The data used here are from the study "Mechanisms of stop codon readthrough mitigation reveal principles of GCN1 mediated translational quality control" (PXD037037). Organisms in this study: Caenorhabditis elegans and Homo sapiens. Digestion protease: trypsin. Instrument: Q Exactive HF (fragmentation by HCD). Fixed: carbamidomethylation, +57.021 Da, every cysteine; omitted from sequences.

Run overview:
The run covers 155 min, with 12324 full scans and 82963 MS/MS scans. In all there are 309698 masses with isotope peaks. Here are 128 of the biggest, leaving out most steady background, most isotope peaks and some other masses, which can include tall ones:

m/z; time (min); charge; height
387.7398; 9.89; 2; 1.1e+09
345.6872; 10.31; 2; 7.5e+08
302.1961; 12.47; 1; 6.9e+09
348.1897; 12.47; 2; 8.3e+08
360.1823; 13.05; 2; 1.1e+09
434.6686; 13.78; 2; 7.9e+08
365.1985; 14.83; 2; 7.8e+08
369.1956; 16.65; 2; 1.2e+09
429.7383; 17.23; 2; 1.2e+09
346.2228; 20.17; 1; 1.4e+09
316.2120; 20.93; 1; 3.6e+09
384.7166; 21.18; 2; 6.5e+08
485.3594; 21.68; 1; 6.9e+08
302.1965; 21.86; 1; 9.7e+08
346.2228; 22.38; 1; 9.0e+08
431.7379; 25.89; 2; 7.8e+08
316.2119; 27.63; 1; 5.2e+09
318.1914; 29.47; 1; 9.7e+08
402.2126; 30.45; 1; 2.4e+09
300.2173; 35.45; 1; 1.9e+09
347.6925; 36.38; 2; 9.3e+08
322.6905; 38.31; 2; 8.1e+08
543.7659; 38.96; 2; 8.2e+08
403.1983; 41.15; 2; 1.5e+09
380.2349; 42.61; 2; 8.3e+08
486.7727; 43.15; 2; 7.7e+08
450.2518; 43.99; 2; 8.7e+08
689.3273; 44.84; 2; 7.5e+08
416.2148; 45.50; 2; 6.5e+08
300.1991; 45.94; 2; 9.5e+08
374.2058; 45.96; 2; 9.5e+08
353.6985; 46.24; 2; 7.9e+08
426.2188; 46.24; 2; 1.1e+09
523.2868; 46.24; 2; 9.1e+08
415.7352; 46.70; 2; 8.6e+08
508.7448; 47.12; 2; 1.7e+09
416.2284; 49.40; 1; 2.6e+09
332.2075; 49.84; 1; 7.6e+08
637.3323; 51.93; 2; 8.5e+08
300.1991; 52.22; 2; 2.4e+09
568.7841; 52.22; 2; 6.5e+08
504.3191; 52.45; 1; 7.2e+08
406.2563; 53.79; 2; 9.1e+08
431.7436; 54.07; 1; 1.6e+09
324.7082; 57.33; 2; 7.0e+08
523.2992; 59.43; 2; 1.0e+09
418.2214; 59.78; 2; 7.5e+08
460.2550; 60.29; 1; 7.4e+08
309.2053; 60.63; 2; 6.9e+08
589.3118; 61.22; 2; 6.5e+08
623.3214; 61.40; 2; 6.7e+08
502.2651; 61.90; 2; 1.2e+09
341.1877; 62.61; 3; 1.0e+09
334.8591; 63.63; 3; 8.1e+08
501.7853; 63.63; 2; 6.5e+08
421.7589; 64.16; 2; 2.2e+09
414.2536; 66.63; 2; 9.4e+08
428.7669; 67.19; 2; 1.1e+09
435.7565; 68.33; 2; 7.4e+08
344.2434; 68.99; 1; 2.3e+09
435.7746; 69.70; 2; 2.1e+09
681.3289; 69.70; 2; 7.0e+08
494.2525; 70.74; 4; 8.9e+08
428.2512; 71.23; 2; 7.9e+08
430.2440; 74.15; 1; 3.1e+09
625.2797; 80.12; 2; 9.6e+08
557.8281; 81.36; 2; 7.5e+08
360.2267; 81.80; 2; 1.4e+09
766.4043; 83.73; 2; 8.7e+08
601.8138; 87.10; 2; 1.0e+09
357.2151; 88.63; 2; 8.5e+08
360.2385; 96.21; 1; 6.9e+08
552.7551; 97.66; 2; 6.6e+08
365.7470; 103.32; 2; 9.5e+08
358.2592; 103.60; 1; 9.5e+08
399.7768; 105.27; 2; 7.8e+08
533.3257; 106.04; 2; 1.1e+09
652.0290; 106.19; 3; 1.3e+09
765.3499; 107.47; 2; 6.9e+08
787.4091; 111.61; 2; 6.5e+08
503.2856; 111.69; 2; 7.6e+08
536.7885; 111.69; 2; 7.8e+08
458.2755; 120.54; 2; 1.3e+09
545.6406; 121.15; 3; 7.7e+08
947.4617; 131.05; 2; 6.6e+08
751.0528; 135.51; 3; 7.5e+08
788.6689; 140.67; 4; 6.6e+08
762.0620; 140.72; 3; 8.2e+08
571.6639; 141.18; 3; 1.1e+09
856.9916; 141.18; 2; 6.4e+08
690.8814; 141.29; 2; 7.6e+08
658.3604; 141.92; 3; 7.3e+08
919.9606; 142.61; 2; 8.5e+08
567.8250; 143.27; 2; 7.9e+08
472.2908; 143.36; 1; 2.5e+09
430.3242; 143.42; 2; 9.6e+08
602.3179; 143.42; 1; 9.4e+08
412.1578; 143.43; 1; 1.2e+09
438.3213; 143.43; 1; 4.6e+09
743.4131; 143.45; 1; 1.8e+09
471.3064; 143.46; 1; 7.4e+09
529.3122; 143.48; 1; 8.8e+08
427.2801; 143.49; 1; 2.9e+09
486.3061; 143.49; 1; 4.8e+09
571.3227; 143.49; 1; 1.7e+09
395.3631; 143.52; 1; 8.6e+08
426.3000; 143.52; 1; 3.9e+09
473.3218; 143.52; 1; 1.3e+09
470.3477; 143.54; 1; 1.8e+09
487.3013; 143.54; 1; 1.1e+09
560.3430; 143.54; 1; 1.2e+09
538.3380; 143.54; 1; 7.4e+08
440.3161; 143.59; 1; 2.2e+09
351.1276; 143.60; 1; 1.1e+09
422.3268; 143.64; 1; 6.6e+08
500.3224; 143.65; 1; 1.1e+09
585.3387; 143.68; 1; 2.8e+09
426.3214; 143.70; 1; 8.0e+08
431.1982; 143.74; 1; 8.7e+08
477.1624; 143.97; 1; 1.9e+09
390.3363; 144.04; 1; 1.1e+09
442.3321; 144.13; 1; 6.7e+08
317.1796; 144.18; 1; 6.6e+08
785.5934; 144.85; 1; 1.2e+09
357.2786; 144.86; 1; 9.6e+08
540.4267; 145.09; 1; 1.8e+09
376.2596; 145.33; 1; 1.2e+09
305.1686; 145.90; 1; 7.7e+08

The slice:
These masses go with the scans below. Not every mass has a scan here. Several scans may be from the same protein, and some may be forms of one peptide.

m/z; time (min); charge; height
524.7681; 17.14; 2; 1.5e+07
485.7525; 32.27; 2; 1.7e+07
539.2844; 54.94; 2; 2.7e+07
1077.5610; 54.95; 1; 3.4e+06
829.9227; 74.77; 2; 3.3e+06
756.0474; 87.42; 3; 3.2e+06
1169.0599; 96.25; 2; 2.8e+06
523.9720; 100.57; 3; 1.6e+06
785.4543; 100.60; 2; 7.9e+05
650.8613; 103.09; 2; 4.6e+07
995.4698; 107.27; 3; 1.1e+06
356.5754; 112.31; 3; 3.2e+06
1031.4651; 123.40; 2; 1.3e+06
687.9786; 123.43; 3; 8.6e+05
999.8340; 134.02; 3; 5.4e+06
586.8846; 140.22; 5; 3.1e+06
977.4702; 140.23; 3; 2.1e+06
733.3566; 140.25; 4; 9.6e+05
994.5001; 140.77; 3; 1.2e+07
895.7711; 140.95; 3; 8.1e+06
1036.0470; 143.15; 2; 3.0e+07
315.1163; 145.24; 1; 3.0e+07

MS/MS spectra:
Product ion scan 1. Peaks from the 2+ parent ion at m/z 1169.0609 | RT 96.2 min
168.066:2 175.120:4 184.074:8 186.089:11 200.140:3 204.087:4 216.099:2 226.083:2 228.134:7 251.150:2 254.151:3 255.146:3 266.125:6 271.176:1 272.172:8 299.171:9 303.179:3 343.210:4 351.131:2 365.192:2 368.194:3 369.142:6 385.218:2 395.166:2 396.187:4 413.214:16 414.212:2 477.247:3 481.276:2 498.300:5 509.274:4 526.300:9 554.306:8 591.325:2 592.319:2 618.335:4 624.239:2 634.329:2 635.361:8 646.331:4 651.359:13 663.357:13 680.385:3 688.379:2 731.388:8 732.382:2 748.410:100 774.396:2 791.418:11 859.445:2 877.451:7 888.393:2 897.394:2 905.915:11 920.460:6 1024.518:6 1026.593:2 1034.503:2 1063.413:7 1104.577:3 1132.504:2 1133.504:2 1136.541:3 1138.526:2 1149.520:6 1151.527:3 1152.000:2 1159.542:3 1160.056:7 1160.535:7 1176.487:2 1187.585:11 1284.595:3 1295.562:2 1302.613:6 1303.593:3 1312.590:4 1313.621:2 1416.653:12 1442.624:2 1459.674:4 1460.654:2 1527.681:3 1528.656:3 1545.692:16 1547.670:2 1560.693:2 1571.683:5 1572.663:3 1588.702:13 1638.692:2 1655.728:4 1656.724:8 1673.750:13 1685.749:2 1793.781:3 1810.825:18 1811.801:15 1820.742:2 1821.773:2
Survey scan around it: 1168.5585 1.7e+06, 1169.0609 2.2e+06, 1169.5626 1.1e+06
Match: ANLNIHQENDYFEPPPNAPR selected as M+1 (confidence 0.99)
Explained peaks: 175.120 [y1], 186.089 [b2], 200.140 [internal NL-CO], 228.134 [internal NL], 251.150 [internal IH], 255.146 [y2-NH3], 266.125 [internal HQ], 271.176 [a3], 272.172 [y2], 299.171 [b3], 343.210 [y3], 365.192 [internal NIH], 385.218 [a4], 395.166 [internal HQE], 396.187 [b4-NH3], 413.214 [b4], 477.247 [internal PPPNA], 498.300 [a5], 509.274 [b5-NH3], 526.300 [b5], 554.306 [y5], 634.329 [y6-NH3], 635.361 [a6], 646.331 [b6-NH3], 651.359 [y6], 663.357 [b6], 731.388 [y7-NH3], 748.410 [y7], 774.396 [b7-NH3], 791.418 [b7], 859.445 [y8-H2O], 877.451 [y8], 897.394 [y15-NH3^2+], 905.915 [y15^2+], 920.460 [b8], 1024.518 [y9], 1034.503 [b9], 1132.504 [b10-NH3], 1133.504 [b10-NH3 13C], 1149.520 [b10], 1159.542 [p-H2O^2+], 1160.056 [p-NH3^2+], 1187.585 [y10], 1284.595 [y11-H2O], 1295.562 [b11-NH3], 1302.613 [y11], 1312.590 [b11], 1416.653 [y12], 1442.624 [b12-NH3], 1459.674 [b12], 1527.681 [y13-H2O], 1528.656 [y13-NH3], 1545.692 [y13], 1571.683 [b13-NH3], 1588.702 [b13], 1655.728 [y14-H2O], 1656.724 [y14-NH3], 1673.750 [y14], 1685.749 [b14], 1793.781 [y15-NH3], 1810.825 [y15]

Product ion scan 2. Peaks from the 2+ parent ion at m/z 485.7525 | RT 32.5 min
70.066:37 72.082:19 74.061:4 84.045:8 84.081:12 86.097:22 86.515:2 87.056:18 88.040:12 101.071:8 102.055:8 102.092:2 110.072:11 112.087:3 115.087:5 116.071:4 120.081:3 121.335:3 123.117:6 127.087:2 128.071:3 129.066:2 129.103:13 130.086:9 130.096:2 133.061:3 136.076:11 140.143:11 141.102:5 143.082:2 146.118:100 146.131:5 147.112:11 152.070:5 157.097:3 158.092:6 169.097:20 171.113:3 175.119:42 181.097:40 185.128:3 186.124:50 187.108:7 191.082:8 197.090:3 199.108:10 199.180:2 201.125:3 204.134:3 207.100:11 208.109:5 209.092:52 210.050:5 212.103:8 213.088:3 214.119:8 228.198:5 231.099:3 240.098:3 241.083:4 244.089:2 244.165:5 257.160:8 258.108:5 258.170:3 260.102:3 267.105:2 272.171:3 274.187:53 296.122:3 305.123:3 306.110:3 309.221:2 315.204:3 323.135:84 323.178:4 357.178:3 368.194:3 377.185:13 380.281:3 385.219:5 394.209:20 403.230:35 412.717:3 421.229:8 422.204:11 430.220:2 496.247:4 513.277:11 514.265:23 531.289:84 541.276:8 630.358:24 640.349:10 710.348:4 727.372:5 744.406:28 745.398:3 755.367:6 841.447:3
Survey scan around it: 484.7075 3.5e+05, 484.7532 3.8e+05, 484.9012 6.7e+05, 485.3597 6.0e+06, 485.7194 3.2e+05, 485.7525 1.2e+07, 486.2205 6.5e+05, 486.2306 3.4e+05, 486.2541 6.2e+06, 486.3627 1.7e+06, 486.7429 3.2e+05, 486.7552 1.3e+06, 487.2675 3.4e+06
Match: EPNVQEVR (confidence 0.99)
Explained peaks: 70.066 [Imm-P], 72.082 [Imm-V], 84.045 [Imm-E-H2O], 87.056 [Imm-N], 101.071 [Imm-Q], 102.055 [a1], 112.087 [Imm-R-NH3], 158.092 [y1-NH3], 175.119 [y1], 186.124 [internal NV-CO], 199.108 [a2], 209.092 [b2-H2O], 212.103 [internal PN], 214.119 [internal NV], 240.098 [internal QE-H2O], 257.160 [y2-NH3], 258.108 [internal QE], 274.187 [y2], 323.135 [b3-H2O], 357.178 [internal VQE], 385.219 [y3-H2O], 403.230 [y3], 412.717 [y7-NH3^2+], 421.229 [y7^2+], 422.204 [b4-H2O], 513.277 [y4-H2O], 514.265 [y4-NH3], 531.289 [y4], 630.358 [y5], 727.372 [y6-NH3], 744.406 [y6], 841.447 [y7]

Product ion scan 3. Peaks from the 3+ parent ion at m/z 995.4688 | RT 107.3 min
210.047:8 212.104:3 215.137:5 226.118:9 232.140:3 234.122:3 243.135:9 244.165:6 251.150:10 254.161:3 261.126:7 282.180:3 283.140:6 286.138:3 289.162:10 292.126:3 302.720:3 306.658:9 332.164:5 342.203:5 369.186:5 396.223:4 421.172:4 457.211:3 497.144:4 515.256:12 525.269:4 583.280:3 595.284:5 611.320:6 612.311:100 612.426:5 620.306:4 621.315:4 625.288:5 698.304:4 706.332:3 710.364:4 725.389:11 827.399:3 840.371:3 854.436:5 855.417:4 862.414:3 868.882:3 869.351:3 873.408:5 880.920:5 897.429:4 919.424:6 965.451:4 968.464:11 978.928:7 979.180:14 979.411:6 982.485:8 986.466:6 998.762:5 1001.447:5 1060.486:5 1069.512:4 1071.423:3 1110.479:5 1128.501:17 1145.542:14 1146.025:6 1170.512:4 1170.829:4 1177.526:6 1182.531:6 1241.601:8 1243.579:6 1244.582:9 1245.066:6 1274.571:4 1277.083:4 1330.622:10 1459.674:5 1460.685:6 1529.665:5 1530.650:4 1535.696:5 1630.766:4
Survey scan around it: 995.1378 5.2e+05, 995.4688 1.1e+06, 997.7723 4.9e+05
Match: KPN[Deamidated]GDVVDAACPQGLEGQYQELPPEGGR selected as M+2 (confidence 0.90)
Explained peaks: 215.137 [internal LE-CO], 226.118 [internal PQ], 232.140 [y2], 243.135 [internal LE], 283.140 [internal PQG], 286.138 [internal VDA], 289.162 [y3], 306.658 [b6^2+], 396.223 [internal PQGL], 421.172 [internal YQE], 515.256 [y5], 525.269 [internal PQGLE], 595.284 [y6-NH3], 612.311 [y6], 725.389 [y7], 854.436 [y8], 897.429 [b9], 919.424 [b18^2+], 965.451 [y9-NH3], 968.464 [b10], 982.485 [y9], 1110.479 [b11-H2O], 1128.501 [b11], 1145.542 [y10], 1177.526 [b22-NH3^2+], 1274.571 [b24-NH3^2+], 1330.622 [y12], 1459.674 [y13], 1460.685 [y13 13C]

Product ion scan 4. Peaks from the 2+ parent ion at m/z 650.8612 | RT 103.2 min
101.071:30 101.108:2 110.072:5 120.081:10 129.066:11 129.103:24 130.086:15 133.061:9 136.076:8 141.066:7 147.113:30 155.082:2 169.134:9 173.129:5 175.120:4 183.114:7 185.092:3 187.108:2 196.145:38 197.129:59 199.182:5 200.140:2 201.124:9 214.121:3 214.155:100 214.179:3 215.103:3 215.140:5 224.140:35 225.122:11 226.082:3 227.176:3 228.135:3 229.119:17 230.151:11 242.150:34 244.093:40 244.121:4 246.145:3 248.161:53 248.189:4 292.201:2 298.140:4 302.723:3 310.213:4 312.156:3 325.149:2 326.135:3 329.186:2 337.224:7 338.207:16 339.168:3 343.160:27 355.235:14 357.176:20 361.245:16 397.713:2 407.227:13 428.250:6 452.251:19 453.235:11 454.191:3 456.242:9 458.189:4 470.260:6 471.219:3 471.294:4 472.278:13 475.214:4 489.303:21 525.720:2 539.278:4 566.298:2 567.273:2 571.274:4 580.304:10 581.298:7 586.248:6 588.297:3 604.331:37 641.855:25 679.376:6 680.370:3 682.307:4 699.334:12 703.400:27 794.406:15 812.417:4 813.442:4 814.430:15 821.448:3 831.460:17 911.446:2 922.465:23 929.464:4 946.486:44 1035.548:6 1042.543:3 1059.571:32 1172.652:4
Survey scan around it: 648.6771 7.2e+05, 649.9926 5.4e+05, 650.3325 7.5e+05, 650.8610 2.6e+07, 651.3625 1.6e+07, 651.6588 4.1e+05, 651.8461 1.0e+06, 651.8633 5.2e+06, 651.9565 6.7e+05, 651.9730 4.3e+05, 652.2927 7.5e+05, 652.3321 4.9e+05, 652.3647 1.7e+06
Match: QLLDQVDQITK (confidence 0.99)
Explained peaks: 101.071 [a1], 101.108 [Imm-K], 129.103 [y1-H2O], 130.086 [y1-NH3], 147.113 [y1], 187.108 [internal VD-CO], 197.129 [internal IT-H2O], 199.182 [internal LL-CO], 200.140 [internal QV-CO], 201.124 [internal LD-CO], 214.155 [a2], 215.103 [internal VD], 215.140 [internal IT], 224.140 [b2-H2O], 225.122 [b2-NH3], 227.176 [internal LL], 228.135 [internal QV], 229.119 [internal LD], 230.151 [y2-H2O], 242.150 [b2], 244.093 [internal DQ], 248.161 [y2], 337.224 [b3-H2O], 338.207 [b3-NH3], 343.160 [internal DQV], 355.235 [b3], 357.176 [internal LDQ], 361.245 [y3], 407.227 [y7-H2O^2+], 452.251 [b4-H2O], 453.235 [b4-NH3], 458.189 [internal DQVD], 470.260 [b4], 471.219 [internal QVDQ], 471.294 [y4-H2O], 472.278 [y4-NH3], 489.303 [y4], 580.304 [b5-H2O], 581.298 [b5-NH3], 604.331 [y5], 641.855 [p-H2O^2+], 679.376 [b6-H2O], 703.400 [y6], 794.406 [b7-H2O], 812.417 [b7], 813.442 [y7-H2O], 814.430 [y7-NH3], 831.460 [y7], 922.465 [b8-H2O], 929.464 [y8-NH3], 946.486 [y8], 1035.548 [b9-H2O], 1042.543 [y9-NH3], 1059.571 [y9], 1172.652 [y10]

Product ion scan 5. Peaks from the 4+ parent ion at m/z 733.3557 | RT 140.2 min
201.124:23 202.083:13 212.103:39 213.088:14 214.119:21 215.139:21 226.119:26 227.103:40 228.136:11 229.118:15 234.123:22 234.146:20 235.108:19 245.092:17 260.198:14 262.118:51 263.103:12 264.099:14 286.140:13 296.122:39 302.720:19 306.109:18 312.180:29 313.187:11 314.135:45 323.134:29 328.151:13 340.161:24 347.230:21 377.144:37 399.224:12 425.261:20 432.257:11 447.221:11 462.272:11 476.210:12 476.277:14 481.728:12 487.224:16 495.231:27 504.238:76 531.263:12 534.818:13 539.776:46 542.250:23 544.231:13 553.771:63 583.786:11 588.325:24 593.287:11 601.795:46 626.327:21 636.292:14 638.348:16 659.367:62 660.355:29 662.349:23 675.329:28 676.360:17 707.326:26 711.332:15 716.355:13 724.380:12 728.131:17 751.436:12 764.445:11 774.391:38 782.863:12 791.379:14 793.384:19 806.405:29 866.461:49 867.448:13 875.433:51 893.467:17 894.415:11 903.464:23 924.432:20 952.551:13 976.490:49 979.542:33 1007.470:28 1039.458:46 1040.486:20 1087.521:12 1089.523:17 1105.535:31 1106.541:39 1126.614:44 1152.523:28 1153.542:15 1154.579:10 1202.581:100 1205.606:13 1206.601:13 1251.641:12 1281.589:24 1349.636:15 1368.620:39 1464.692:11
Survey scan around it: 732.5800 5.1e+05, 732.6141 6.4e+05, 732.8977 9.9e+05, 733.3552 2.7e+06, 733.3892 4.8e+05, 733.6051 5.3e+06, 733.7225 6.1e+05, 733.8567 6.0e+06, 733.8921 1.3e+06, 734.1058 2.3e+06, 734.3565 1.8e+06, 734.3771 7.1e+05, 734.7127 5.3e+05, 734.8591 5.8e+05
Match: GIDFHHVSNVVNFDFPETTDAYIHR (confidence 0.99)
Explained peaks: 286.140 [b3], 312.180 [y2], 313.187 [internal NVV], 328.151 [internal PET], 377.144 [internal NFD], 425.261 [y3], 447.221 [b8^2+], 495.231 [b9-H2O^2+], 504.238 [b9^2+], 553.771 [b10^2+], 588.325 [y4], 593.287 [y10-NH3^2+], 601.795 [y10^2+], 659.367 [y5], 675.329 [y11^2+], 707.326 [b6], 774.391 [y6], 782.863 [b14-NH3^2+], 791.379 [b14^2+], 806.405 [b7], 875.433 [y7], 976.490 [y8], 1007.470 [b9], 1087.521 [y9-H2O], 1089.523 [b10-NH3], 1105.535 [y9], 1106.541 [b10], 1202.581 [y10], 1205.606 [b11], 1206.601 [b11 13C], 1349.636 [y11], 1464.692 [y12]

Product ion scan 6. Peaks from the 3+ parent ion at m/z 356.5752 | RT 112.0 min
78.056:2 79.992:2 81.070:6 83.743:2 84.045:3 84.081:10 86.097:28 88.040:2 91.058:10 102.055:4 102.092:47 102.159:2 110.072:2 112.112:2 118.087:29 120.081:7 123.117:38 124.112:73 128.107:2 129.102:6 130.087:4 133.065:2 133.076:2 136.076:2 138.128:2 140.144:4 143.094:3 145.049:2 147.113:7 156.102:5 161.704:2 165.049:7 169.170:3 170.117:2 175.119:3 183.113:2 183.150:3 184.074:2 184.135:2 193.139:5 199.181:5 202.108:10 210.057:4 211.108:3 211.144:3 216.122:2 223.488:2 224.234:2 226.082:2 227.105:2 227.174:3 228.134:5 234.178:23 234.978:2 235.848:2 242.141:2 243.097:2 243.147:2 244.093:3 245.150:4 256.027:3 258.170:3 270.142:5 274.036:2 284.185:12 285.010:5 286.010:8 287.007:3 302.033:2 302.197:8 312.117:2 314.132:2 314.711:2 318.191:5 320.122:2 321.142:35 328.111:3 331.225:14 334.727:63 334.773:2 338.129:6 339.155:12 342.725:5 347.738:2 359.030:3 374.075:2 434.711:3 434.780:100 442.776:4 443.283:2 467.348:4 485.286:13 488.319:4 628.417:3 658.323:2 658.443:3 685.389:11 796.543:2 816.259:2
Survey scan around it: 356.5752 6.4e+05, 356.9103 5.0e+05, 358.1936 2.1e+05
Match: unidentified

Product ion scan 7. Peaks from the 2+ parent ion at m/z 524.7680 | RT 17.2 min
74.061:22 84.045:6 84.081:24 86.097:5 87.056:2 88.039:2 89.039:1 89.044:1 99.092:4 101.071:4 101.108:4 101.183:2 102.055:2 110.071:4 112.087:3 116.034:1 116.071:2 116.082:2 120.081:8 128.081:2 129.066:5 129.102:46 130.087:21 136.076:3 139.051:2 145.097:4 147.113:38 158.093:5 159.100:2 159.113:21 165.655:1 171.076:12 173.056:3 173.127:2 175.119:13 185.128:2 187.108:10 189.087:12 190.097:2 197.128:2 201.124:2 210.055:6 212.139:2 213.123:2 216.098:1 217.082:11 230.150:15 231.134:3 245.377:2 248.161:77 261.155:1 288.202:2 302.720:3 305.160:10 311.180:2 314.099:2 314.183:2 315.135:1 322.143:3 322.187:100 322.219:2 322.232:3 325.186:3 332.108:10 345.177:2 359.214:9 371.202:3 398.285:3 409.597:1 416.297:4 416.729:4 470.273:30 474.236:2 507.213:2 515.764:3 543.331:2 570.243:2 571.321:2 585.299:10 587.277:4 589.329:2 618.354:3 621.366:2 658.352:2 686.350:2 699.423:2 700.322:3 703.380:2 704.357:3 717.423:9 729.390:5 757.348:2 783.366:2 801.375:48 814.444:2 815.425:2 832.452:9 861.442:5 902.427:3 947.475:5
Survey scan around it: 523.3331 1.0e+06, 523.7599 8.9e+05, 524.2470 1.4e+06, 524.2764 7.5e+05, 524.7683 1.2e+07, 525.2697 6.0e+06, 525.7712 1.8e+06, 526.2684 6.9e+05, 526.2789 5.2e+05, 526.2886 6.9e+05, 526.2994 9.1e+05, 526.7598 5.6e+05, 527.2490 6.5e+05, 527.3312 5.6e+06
Match: no confident match

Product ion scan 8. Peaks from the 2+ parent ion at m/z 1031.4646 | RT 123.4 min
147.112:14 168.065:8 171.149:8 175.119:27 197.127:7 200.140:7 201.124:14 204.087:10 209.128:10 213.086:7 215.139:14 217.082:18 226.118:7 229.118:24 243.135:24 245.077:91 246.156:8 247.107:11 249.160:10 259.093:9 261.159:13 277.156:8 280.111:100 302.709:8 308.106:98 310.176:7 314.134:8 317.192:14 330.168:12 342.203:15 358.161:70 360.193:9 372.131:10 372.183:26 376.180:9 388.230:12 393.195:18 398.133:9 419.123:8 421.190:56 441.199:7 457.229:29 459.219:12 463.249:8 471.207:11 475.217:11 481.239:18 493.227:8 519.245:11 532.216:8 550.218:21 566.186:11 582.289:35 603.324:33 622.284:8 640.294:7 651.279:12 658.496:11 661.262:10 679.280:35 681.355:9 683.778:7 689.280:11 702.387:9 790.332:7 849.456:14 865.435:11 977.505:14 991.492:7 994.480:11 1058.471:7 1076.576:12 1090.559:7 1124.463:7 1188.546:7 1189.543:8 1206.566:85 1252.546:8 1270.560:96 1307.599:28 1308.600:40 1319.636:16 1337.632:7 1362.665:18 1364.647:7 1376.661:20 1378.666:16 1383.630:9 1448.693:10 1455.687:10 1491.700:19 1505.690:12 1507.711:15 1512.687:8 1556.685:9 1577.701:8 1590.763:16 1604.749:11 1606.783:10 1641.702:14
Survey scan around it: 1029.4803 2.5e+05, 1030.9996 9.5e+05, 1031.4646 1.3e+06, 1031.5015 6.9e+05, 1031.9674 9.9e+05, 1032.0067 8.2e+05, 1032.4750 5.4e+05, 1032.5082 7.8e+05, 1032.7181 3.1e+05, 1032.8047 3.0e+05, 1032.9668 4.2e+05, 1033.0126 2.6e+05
Match: CFIEEIPDETM[Oxidation]VTGNYK (confidence 0.99)
Explained peaks: 147.112 [y1], 280.111 [a2], 308.106 [b2], 310.176 [y2], 393.195 [a3], 421.190 [b3], 481.239 [y4], 519.245 [internal FIEE], 532.216 [b4-H2O], 582.289 [y5], 651.279 [a5], 661.262 [b5-H2O], 679.280 [b5], 681.355 [y6], 689.280 [internal PDETM[Oxidation]V], 865.435 [y8-CH4SO], 994.480 [y9-CH4SO], 1058.471 [y9], 1206.566 [y11-CH4SO], 1252.546 [y11-H2O], 1270.560 [y11], 1383.630 [y12], 1448.693 [y13-CH4SO], 1512.687 [y13]

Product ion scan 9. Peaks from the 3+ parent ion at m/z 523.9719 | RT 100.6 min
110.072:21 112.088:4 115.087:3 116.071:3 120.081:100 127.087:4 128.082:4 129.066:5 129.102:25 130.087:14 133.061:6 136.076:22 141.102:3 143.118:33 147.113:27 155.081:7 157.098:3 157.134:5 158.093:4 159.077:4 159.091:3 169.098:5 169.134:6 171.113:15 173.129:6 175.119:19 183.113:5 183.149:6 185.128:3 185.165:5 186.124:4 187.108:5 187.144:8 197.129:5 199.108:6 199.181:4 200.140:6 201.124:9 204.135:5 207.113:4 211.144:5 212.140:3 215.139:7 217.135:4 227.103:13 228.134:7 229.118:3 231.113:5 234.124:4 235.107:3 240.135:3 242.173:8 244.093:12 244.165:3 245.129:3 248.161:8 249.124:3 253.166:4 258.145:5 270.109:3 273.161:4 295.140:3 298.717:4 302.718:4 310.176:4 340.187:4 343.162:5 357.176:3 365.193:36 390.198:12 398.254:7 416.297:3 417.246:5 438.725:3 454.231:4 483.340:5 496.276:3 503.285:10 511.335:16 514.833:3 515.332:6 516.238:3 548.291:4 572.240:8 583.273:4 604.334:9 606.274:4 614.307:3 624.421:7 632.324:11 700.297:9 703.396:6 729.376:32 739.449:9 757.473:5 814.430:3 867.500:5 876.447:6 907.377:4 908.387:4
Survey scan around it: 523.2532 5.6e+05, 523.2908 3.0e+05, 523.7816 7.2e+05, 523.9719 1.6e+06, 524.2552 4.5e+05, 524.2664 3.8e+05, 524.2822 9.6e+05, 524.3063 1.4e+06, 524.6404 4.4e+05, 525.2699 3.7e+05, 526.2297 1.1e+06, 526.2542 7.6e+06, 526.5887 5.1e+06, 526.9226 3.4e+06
Against scan 4, the neutral mass is about 269.19 Da heavier. Shared peaks include scan 4's y1, y2, y5 and y6. Shifted by that mass: scan 4's b2 to 511.335 (b4 here), b3 to 624.421 (b5 here), b4 to 739.449 (b6 here).
Match: IRQLLDQVDQITK (confidence 0.90)
Explained peaks: 112.088 [Imm-R-NH3], 116.071 [y2-NH3^2+], 127.087 [b2-NH3^2+], 129.102 [y1-H2O], 130.087 [y1-NH3], 147.113 [y1], 248.161 [y2], 253.166 [b2-NH3], 398.254 [b3], 483.340 [a4], 511.335 [b4], 604.334 [y5], 624.421 [b5], 703.396 [y6], 739.449 [b6], 814.430 [y7-NH3], 867.500 [b7]

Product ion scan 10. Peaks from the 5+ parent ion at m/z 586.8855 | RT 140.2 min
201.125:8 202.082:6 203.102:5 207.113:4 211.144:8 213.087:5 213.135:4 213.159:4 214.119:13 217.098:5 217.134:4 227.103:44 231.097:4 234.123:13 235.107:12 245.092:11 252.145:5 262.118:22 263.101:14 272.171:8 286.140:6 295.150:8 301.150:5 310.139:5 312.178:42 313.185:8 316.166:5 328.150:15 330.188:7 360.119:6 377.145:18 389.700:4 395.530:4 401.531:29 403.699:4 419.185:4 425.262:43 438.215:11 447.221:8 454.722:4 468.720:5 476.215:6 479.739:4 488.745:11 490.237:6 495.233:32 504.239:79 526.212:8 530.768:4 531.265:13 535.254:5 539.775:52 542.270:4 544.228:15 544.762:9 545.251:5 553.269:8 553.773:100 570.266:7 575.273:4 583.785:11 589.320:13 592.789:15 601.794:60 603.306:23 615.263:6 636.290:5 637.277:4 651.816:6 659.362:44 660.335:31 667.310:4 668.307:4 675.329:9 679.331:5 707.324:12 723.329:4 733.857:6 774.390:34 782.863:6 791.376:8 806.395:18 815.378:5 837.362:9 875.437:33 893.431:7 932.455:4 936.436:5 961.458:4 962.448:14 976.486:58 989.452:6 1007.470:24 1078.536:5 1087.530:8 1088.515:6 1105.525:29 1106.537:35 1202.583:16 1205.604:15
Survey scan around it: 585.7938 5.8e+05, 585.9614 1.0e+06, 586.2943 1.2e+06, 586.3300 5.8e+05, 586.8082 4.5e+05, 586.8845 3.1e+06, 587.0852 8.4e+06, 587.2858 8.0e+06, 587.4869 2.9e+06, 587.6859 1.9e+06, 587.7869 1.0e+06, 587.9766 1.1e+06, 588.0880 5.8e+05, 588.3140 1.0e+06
Same neutral mass as scan 5, in a different charge state and at about the same time. Shared peaks include scan 5's y5, y6, y7, y8, y9, y10, y10^2+ and y11^2+.
Match: GIDFHHVSNVVNFDFPETTDAYIHR (confidence 0.99)
Explained peaks: 202.082 [internal SN], 203.102 [internal TT], 207.113 [internal AY-CO], 213.087 [internal ET-H2O], 213.135 [y3^2+], 214.119 [internal NV], 227.103 [internal PE], 231.097 [internal ET], 234.123 [internal NF-CO], 235.107 [internal AY], 262.118 [internal NF], 263.101 [internal DF], 286.140 [b3], 295.150 [y2-NH3], 301.150 [internal VSN], 310.139 [internal PET-H2O], 312.178 [y2], 313.185 [internal NVV], 328.150 [internal PET], 330.188 [y5^2+], 377.145 [internal NFD], 401.531 [y10^3+], 403.699 [b7^2+], 425.262 [y3], 447.221 [b8^2+], 476.215 [internal VNFD], 479.739 [y8-H2O^2+], 488.745 [y8^2+], 495.233 [b9-H2O^2+], 504.239 [b9^2+], 542.270 [a5], 544.228 [internal PETTD], 544.762 [b10-H2O^2+], 553.269 [y9^2+], 553.773 [b10^2+], 570.266 [b5], 592.789 [y10-H2O^2+], 601.794 [y10^2+], 603.306 [b11^2+], 615.263 [internal PETTDA], 651.816 [b12-NH3^2+], 659.362 [y5], 660.335 [b12^2+], 675.329 [y11^2+], 679.331 [a6], 707.324 [b6], 733.857 [b13^2+], 774.390 [y6], 782.863 [b14-NH3^2+], 791.376 [b14^2+], 806.395 [b7], 875.437 [y7], 893.431 [b8], 976.486 [y8], 989.452 [b9-H2O], 1007.470 [b9], 1078.536 [a10], 1105.525 [y9], 1106.537 [b10], 1202.583 [y10], 1205.604 [b11]

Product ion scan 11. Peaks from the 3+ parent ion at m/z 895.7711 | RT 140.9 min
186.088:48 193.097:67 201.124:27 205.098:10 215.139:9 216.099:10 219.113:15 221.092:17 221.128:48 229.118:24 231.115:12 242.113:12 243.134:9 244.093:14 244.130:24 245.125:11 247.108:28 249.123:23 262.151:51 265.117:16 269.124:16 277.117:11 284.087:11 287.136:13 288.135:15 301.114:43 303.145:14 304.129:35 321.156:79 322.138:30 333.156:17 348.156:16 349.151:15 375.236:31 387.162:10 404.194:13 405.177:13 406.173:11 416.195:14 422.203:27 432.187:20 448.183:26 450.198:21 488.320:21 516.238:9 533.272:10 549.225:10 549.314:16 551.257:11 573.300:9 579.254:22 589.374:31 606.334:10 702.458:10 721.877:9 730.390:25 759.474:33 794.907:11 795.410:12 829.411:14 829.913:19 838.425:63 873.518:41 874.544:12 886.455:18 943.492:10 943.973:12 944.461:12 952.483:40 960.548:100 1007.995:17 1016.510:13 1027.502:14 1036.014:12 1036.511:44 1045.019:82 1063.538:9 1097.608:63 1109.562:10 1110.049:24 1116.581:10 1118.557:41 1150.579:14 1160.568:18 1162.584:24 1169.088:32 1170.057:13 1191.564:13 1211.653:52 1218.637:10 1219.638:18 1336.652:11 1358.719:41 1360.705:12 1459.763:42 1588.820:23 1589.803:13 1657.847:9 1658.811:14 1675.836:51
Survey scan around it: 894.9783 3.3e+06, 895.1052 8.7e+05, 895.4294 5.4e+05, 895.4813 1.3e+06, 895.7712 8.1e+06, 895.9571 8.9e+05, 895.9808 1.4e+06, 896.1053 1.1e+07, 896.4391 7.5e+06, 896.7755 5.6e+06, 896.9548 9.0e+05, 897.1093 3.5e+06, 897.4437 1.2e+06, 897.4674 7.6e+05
Match: GAGYTFGQDISETFNHSNGLTLISR (confidence 0.99)
Explained peaks: 186.088 [b3], 193.097 [internal GY-CO], 201.124 [internal IS], 205.098 [internal FG], 215.139 [internal LT], 216.099 [internal QD-CO], 221.092 [internal GY], 221.128 [internal TF-CO], 229.118 [internal DI], 231.115 [internal TF-H2O], 244.093 [internal QD], 245.125 [y2-NH3], 247.108 [internal YT-H2O], 249.123 [internal TF], 262.151 [y2], 265.117 [internal YT], 301.114 [internal GQD], 304.129 [internal GYT-H2O], 321.156 [a4], 322.138 [internal GYT], 333.156 [internal FGQ], 349.151 [b4], 375.236 [y3], 422.203 [a5], 432.187 [b5-H2O], 448.183 [internal FGQD], 450.198 [b5], 488.320 [y4], 549.314 [y10^2+], 579.254 [b6-H2O], 589.374 [y5], 606.334 [y11^2+], 702.458 [y6], 721.877 [y13-NH3^2+], 730.390 [y13^2+], 759.474 [y7], 794.907 [y14^2+], 795.410 [y14^2+ 13C], 829.411 [y15-H2O^2+], 829.913 [y15-NH3^2+], 838.425 [y15^2+], 873.518 [y8], 886.455 [y16-NH3^2+], 943.973 [y17-NH3^2+], 952.483 [y17^2+], 960.548 [y9], 1007.995 [y18-NH3^2+], 1016.510 [y18^2+], 1036.014 [y19-H2O^2+], 1036.511 [y19-NH3^2+], 1045.019 [y19^2+], 1097.608 [y10], 1109.562 [y20-H2O^2+], 1110.049 [y20-NH3^2+], 1118.557 [y20^2+], 1160.568 [y21-NH3^2+], 1169.088 [y21^2+], 1211.653 [y11], 1358.719 [y12], 1459.763 [y13], 1588.820 [y14], 1657.847 [y15-H2O], 1658.811 [y15-NH3], 1675.836 [y15]

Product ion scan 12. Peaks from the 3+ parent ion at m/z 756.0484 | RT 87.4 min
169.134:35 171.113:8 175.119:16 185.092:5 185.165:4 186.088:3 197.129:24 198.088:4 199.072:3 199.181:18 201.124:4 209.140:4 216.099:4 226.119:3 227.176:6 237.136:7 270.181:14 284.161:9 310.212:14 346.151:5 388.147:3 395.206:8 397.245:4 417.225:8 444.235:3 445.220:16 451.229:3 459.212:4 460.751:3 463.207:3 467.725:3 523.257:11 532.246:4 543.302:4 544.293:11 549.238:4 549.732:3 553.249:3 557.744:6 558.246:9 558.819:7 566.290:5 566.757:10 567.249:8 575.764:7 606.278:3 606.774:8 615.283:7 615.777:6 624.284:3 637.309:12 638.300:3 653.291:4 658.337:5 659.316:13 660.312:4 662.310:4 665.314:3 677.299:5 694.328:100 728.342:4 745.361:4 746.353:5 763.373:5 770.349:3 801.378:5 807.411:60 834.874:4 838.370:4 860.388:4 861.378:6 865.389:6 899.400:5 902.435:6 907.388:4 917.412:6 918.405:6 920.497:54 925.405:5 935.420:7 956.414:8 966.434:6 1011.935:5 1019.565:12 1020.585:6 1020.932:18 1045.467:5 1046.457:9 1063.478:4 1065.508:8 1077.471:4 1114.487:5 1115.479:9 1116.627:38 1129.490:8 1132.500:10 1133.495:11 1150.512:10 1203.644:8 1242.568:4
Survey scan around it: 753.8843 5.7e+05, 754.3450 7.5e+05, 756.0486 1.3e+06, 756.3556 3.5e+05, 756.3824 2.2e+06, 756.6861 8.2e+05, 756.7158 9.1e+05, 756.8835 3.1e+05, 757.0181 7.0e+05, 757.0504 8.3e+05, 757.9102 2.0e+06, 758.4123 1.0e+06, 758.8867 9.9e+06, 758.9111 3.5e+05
Match: QPHVVDSN[Deamidated]GQSPVLIGNQGYR (confidence 0.98)
Explained peaks: 169.134 [internal PV-CO], 171.113 [internal IG], 175.119 [y1], 185.092 [internal SP], 186.088 [internal GQ], 197.129 [internal PV], 198.088 [internal QS-H2O], 199.181 [internal LI-CO], 209.140 [internal HV-CO], 216.099 [internal QS], 226.119 [b2], 227.176 [internal LI], 237.136 [internal HV], 284.161 [internal SPV], 310.212 [internal PVL], 346.151 [b3-NH3], 388.147 [internal SN[Deamidated]GQ], 395.206 [y3], 397.245 [internal SPVL], 444.235 [b4-H2O], 445.220 [b4-NH3], 451.229 [internal HVVD], 459.212 [b9-H2O^2+], 460.751 [y8^2+], 523.257 [y4], 532.246 [b10^2+], 543.302 [b5-H2O], 544.293 [b5-NH3], 558.819 [y10^2+], 566.757 [b11-H2O^2+], 567.249 [b11-NH3^2+], 575.764 [b11^2+], 615.283 [b12-H2O^2+], 615.777 [b12-NH3^2+], 624.284 [b12^2+], 637.309 [y5], 658.337 [b6-H2O], 659.316 [b6-NH3], 665.314 [b13-NH3^2+], 677.299 [y6-NH3], 694.328 [y6], 745.361 [b7-H2O], 746.353 [b7-NH3], 763.373 [b7], 807.411 [y7], 860.388 [b8-H2O], 861.378 [b8-NH3], 917.412 [b9-H2O], 918.405 [b9-NH3], 920.497 [y8], 935.420 [b9], 1019.565 [y9], 1045.467 [b10-H2O], 1046.457 [b10-NH3], 1063.478 [b10], 1116.627 [y10], 1132.500 [b11-H2O], 1133.495 [b11-NH3], 1150.512 [b11], 1203.644 [y11]

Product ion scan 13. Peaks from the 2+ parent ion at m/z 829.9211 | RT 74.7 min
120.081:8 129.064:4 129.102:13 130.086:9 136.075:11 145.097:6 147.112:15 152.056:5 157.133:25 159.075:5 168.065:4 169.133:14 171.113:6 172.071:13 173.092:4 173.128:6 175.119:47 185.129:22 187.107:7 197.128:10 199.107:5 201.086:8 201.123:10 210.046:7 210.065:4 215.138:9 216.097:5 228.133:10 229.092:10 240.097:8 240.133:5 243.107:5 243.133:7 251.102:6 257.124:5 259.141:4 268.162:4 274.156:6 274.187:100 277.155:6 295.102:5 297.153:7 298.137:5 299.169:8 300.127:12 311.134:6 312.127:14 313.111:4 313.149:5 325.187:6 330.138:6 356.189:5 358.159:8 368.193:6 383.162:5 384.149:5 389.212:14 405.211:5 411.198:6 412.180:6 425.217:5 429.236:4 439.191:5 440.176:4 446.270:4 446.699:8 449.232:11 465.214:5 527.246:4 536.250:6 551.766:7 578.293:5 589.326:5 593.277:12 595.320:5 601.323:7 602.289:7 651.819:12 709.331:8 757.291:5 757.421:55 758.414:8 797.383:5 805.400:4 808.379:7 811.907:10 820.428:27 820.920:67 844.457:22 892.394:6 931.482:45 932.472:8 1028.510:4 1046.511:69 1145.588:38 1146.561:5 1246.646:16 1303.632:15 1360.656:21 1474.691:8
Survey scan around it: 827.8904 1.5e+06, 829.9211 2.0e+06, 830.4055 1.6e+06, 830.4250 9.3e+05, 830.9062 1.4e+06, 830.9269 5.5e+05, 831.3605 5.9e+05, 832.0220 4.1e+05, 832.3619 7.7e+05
Match: ALNGGTVDSSPATVDVR (confidence 0.99)
Explained peaks: 145.097 [internal AT-CO], 157.133 [a2], 159.075 [internal GT], 172.071 [internal NG], 173.092 [internal AT], 173.128 [internal TV-CO], 175.119 [y1], 185.129 [b2], 201.123 [internal TV], 216.097 [internal GGT], 228.133 [internal LN], 229.092 [internal NGG], 274.187 [y2], 299.169 [b3], 330.138 [internal NGGT], 356.189 [b4], 389.212 [y3], 589.326 [y5], 595.320 [b7-H2O], 757.421 [y7], 797.383 [b9-H2O], 820.920 [p-H2O^2+], 844.457 [y8], 931.482 [y9], 1028.510 [y10-H2O], 1046.511 [y10], 1145.588 [y11], 1246.646 [y12], 1303.632 [y13], 1360.656 [y14], 1474.691 [y15]

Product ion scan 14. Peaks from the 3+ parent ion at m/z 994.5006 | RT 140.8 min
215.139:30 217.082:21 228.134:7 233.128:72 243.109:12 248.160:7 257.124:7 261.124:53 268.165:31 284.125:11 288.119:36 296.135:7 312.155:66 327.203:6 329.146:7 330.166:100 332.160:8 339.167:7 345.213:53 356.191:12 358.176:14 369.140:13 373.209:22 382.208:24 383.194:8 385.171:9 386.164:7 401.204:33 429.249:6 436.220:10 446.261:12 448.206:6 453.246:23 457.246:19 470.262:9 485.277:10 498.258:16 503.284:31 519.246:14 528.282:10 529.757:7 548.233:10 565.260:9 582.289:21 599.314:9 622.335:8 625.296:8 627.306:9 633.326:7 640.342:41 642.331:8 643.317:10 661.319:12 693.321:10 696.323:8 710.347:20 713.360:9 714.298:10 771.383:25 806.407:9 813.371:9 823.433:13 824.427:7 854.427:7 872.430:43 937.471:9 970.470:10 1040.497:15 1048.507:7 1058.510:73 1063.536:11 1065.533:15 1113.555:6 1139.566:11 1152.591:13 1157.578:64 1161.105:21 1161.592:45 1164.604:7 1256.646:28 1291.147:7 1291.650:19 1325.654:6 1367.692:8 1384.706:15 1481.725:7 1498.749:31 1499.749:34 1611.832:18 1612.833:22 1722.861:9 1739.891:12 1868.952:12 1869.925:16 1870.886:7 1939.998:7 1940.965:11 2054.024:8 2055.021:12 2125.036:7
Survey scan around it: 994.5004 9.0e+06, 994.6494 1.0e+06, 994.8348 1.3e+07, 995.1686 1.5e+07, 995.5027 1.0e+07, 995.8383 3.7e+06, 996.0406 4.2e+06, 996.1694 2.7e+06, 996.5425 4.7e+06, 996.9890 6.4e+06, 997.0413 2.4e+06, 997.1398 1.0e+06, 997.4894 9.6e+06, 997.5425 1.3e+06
Match: ITDAPYPVANAEQLNQVVWTMHGTPTK (confidence 0.99)
Explained peaks: 215.139 [b2], 217.082 [internal TD], 228.134 [internal LN], 233.128 [internal PY-CO], 243.109 [internal NQ], 248.160 [y2], 257.124 [internal ANA], 261.124 [internal PY], 268.165 [internal PVA], 284.125 [internal DAP], 288.119 [internal TDA], 296.135 [internal HGT], 312.155 [b3-H2O], 327.203 [y3-H2O], 329.146 [internal AEQ], 330.166 [b3], 332.160 [internal APY], 345.213 [y3], 356.191 [internal QLN], 358.176 [internal PYP], 373.209 [a4], 382.208 [internal PVAN], 383.194 [b4-H2O], 385.171 [internal TDAP], 386.164 [internal ANAE], 401.204 [b4], 446.261 [y4], 453.246 [internal PVANA], 457.246 [internal PYPV], 470.262 [a5], 485.277 [y5-H2O], 498.258 [b5], 503.284 [y5], 528.282 [internal PYPVA], 529.757 [y9^2+], 582.289 [internal PVANAE], 622.335 [y6-H2O], 633.326 [a6], 640.342 [y6], 661.319 [b6], 771.383 [y7], 854.427 [y8-H2O], 872.430 [y8], 1040.497 [y9-H2O], 1058.510 [y9], 1113.555 [b11], 1139.566 [y10-H2O], 1157.578 [y10], 1256.646 [y11], 1291.147 [y23^2+], 1291.650 [y23^2+ 13C], 1384.706 [y12], 1481.725 [y13-NH3], 1498.749 [y13], 1499.749 [y13 13C], 1611.832 [y14], 1612.833 [y14 13C], 1722.861 [y15-NH3], 1739.891 [y15], 2054.024 [y18], 2055.021 [y18 13C], 2125.036 [y19]

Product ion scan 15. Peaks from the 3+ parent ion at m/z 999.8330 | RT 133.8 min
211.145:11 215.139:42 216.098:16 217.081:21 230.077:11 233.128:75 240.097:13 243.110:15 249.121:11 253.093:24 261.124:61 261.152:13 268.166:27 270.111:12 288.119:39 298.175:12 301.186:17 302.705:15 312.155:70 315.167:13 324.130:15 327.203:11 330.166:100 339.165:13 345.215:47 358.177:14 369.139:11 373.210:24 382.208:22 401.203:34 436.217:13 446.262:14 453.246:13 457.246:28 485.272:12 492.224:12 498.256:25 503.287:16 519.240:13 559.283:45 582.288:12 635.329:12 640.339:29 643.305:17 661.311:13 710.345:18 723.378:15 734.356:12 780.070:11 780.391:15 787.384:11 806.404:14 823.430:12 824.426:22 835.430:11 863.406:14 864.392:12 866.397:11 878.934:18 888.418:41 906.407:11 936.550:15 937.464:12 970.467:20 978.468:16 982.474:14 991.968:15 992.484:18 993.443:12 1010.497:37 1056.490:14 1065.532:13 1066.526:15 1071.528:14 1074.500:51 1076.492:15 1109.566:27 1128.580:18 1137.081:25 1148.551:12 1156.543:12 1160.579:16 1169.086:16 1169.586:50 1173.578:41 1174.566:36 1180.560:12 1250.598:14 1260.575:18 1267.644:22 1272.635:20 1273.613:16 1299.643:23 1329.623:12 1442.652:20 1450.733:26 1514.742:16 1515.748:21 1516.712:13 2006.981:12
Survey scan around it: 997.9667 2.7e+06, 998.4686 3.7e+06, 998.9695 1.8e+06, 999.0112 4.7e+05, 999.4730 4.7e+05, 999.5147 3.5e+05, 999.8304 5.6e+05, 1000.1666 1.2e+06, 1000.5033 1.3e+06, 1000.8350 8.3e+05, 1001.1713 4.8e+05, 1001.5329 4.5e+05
Relative to scan 14, the neutral mass is about 16.00 Da heavier. Shared peaks include that scan's b3, b4, b5, b6, y3, y4, y5 and y6. Shifted by that mass: scan 14's y7 to 787.384, y8 to 888.418, y9 to 1074.500, y10 to 1173.578, y11 to 1272.635.
Match: ITDAPYPVANAEQLNQVVWTM[Oxidation]HGTPTK (confidence 0.99)
Explained peaks: 215.139 [b2], 268.166 [internal PVA], 270.111 [internal TDA-H2O], 288.119 [internal TDA], 312.155 [b3-H2O], 327.203 [y3-H2O], 330.166 [b3], 345.215 [y3], 358.177 [internal PYP], 373.210 [a4], 382.208 [internal PVAN], 401.203 [b4], 446.262 [y4], 453.246 [internal PVANA], 457.246 [internal PYPV], 485.272 [y5-H2O], 498.256 [b5], 503.287 [y5], 582.288 [internal PVANAE], 640.339 [y6], 643.305 [b6-H2O], 661.311 [b6], 723.378 [y7-CH4SO], 787.384 [y7], 824.426 [y8-CH4SO], 888.418 [y8], 978.468 [y17^2+], 1056.490 [y9-H2O], 1074.500 [y9], 1109.566 [y10-CH4SO], 1137.081 [y21-CH4SO^2+], 1156.543 [y10-NH3], 1160.579 [y21-NH3^2+], 1169.086 [y21^2+], 1173.578 [y10], 1250.598 [y22^2+], 1272.635 [y11], 1450.733 [y13-CH4SO], 1514.742 [y13], 1515.748 [y13 13C]

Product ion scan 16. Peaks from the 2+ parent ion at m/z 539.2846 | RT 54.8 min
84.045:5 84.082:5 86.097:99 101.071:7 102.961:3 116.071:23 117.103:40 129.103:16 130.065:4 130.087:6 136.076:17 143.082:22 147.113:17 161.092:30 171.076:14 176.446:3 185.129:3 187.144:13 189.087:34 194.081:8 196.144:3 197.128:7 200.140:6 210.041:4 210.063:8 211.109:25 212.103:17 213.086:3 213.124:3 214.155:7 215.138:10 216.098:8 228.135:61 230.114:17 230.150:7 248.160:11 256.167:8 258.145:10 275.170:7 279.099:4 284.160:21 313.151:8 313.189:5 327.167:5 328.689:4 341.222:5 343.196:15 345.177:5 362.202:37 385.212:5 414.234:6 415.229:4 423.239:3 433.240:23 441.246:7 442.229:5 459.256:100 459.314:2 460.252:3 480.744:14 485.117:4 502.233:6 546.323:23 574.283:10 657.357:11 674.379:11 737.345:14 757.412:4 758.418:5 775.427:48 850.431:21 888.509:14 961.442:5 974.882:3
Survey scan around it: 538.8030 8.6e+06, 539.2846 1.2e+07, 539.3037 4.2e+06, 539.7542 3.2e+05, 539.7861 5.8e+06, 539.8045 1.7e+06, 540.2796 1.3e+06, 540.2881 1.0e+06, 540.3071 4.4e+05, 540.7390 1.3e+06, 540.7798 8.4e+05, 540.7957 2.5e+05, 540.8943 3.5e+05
Match: VQLYDPNTK (confidence 0.99)
Explained peaks: 84.045 [Imm-Q-NH3], 84.082 [Imm-K-NH3], 86.097 [Imm-L/I], 101.071 [Imm-Q], 129.103 [y1-H2O], 130.087 [y1-NH3], 136.076 [Imm-Y], 147.113 [y1], 200.140 [a2], 211.109 [b2-NH3], 212.103 [internal PN], 213.086 [internal DP], 216.098 [internal NT], 228.135 [b2], 230.150 [y2-H2O], 248.160 [y2], 279.099 [internal YD], 313.151 [internal PNT], 341.222 [b3], 345.177 [y3-NH3], 362.202 [y3], 441.246 [y4-H2O], 442.229 [y4-NH3], 459.256 [y4], 480.744 [y8-H2O^2+], 574.283 [y5], 737.345 [y6], 850.431 [y7]
Likely also present: STITQLASQK (2+), giving 189.087 [b2], 275.170 [y2], 433.240 [y4], 546.323 [y5], 674.379 [y6], 775.427 [y7], 888.509 [y8]

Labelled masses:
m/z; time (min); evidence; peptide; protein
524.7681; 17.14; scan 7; unassigned; -
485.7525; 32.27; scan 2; EPNVQEVR; let-92
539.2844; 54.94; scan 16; VQLYDPNTK; tmed-4
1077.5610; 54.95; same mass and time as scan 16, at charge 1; VQLYDPNTK; tmed-4
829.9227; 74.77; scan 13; ALNGGTVDSSPATVDVR; igcm-3
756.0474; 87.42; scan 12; QPHVVDSN[Deamidated]GQSPVLIGNQGYR; igcm-3
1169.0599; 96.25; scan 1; ANLNIHQENDYFEPPPNAPR selected as M+1; igcm-3
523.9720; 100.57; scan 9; IRQLLDQVDQITK; tmed-4
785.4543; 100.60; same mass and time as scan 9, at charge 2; IRQLLDQVDQITK; tmed-4
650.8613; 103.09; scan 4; QLLDQVDQITK; tmed-4
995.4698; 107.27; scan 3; KPN[Deamidated]GDVVDAACPQGLEGQYQELPPEGGR selected as M+2; igcm-3
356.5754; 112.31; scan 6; unassigned; -
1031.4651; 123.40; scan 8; CFIEEIPDETM[Oxidation]VTGNYK; tmed-4
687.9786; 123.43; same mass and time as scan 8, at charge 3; CFIEEIPDETM[Oxidation]VTGNYK; tmed-4
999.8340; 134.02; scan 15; ITDAPYPVANAEQLNQVVWTM[Oxidation]HGTPTK; igcm-3
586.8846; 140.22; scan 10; GIDFHHVSNVVNFDFPETTDAYIHR; C24H12.4
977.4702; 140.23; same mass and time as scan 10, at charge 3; GIDFHHVSNVVNFDFPETTDAYIHR; C24H12.4
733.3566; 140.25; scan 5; GIDFHHVSNVVNFDFPETTDAYIHR; C24H12.4
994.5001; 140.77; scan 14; ITDAPYPVANAEQLNQVVWTMHGTPTK; igcm-3
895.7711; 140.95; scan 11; GAGYTFGQDISETFNHSNGLTLISR; let-92
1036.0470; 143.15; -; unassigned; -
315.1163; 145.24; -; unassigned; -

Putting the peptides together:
- Scans 1, 3, 12, 13, 14 and 15: 5 peptides of Ig-like domain-containing protein (igcm-3, A7LPD6). These scans cover residues 30-56, 125-141, 145-165, 302-329 and 546-565 of its 591 residues.
- Scans 2 and 11: 2 peptides of Serine/threonine-protein phosphatase 2A catalytic subunit (let-92, G5EGK8). These scans cover residues 51-58 and 224-248 of its 318 residues.
- Scans 4, 8, 9 and 16: 4 peptides of GOLD domain-containing protein (tmed-4, Q9U1Z4). These scans cover residues 28-53 and 144-156 of its 211 residues.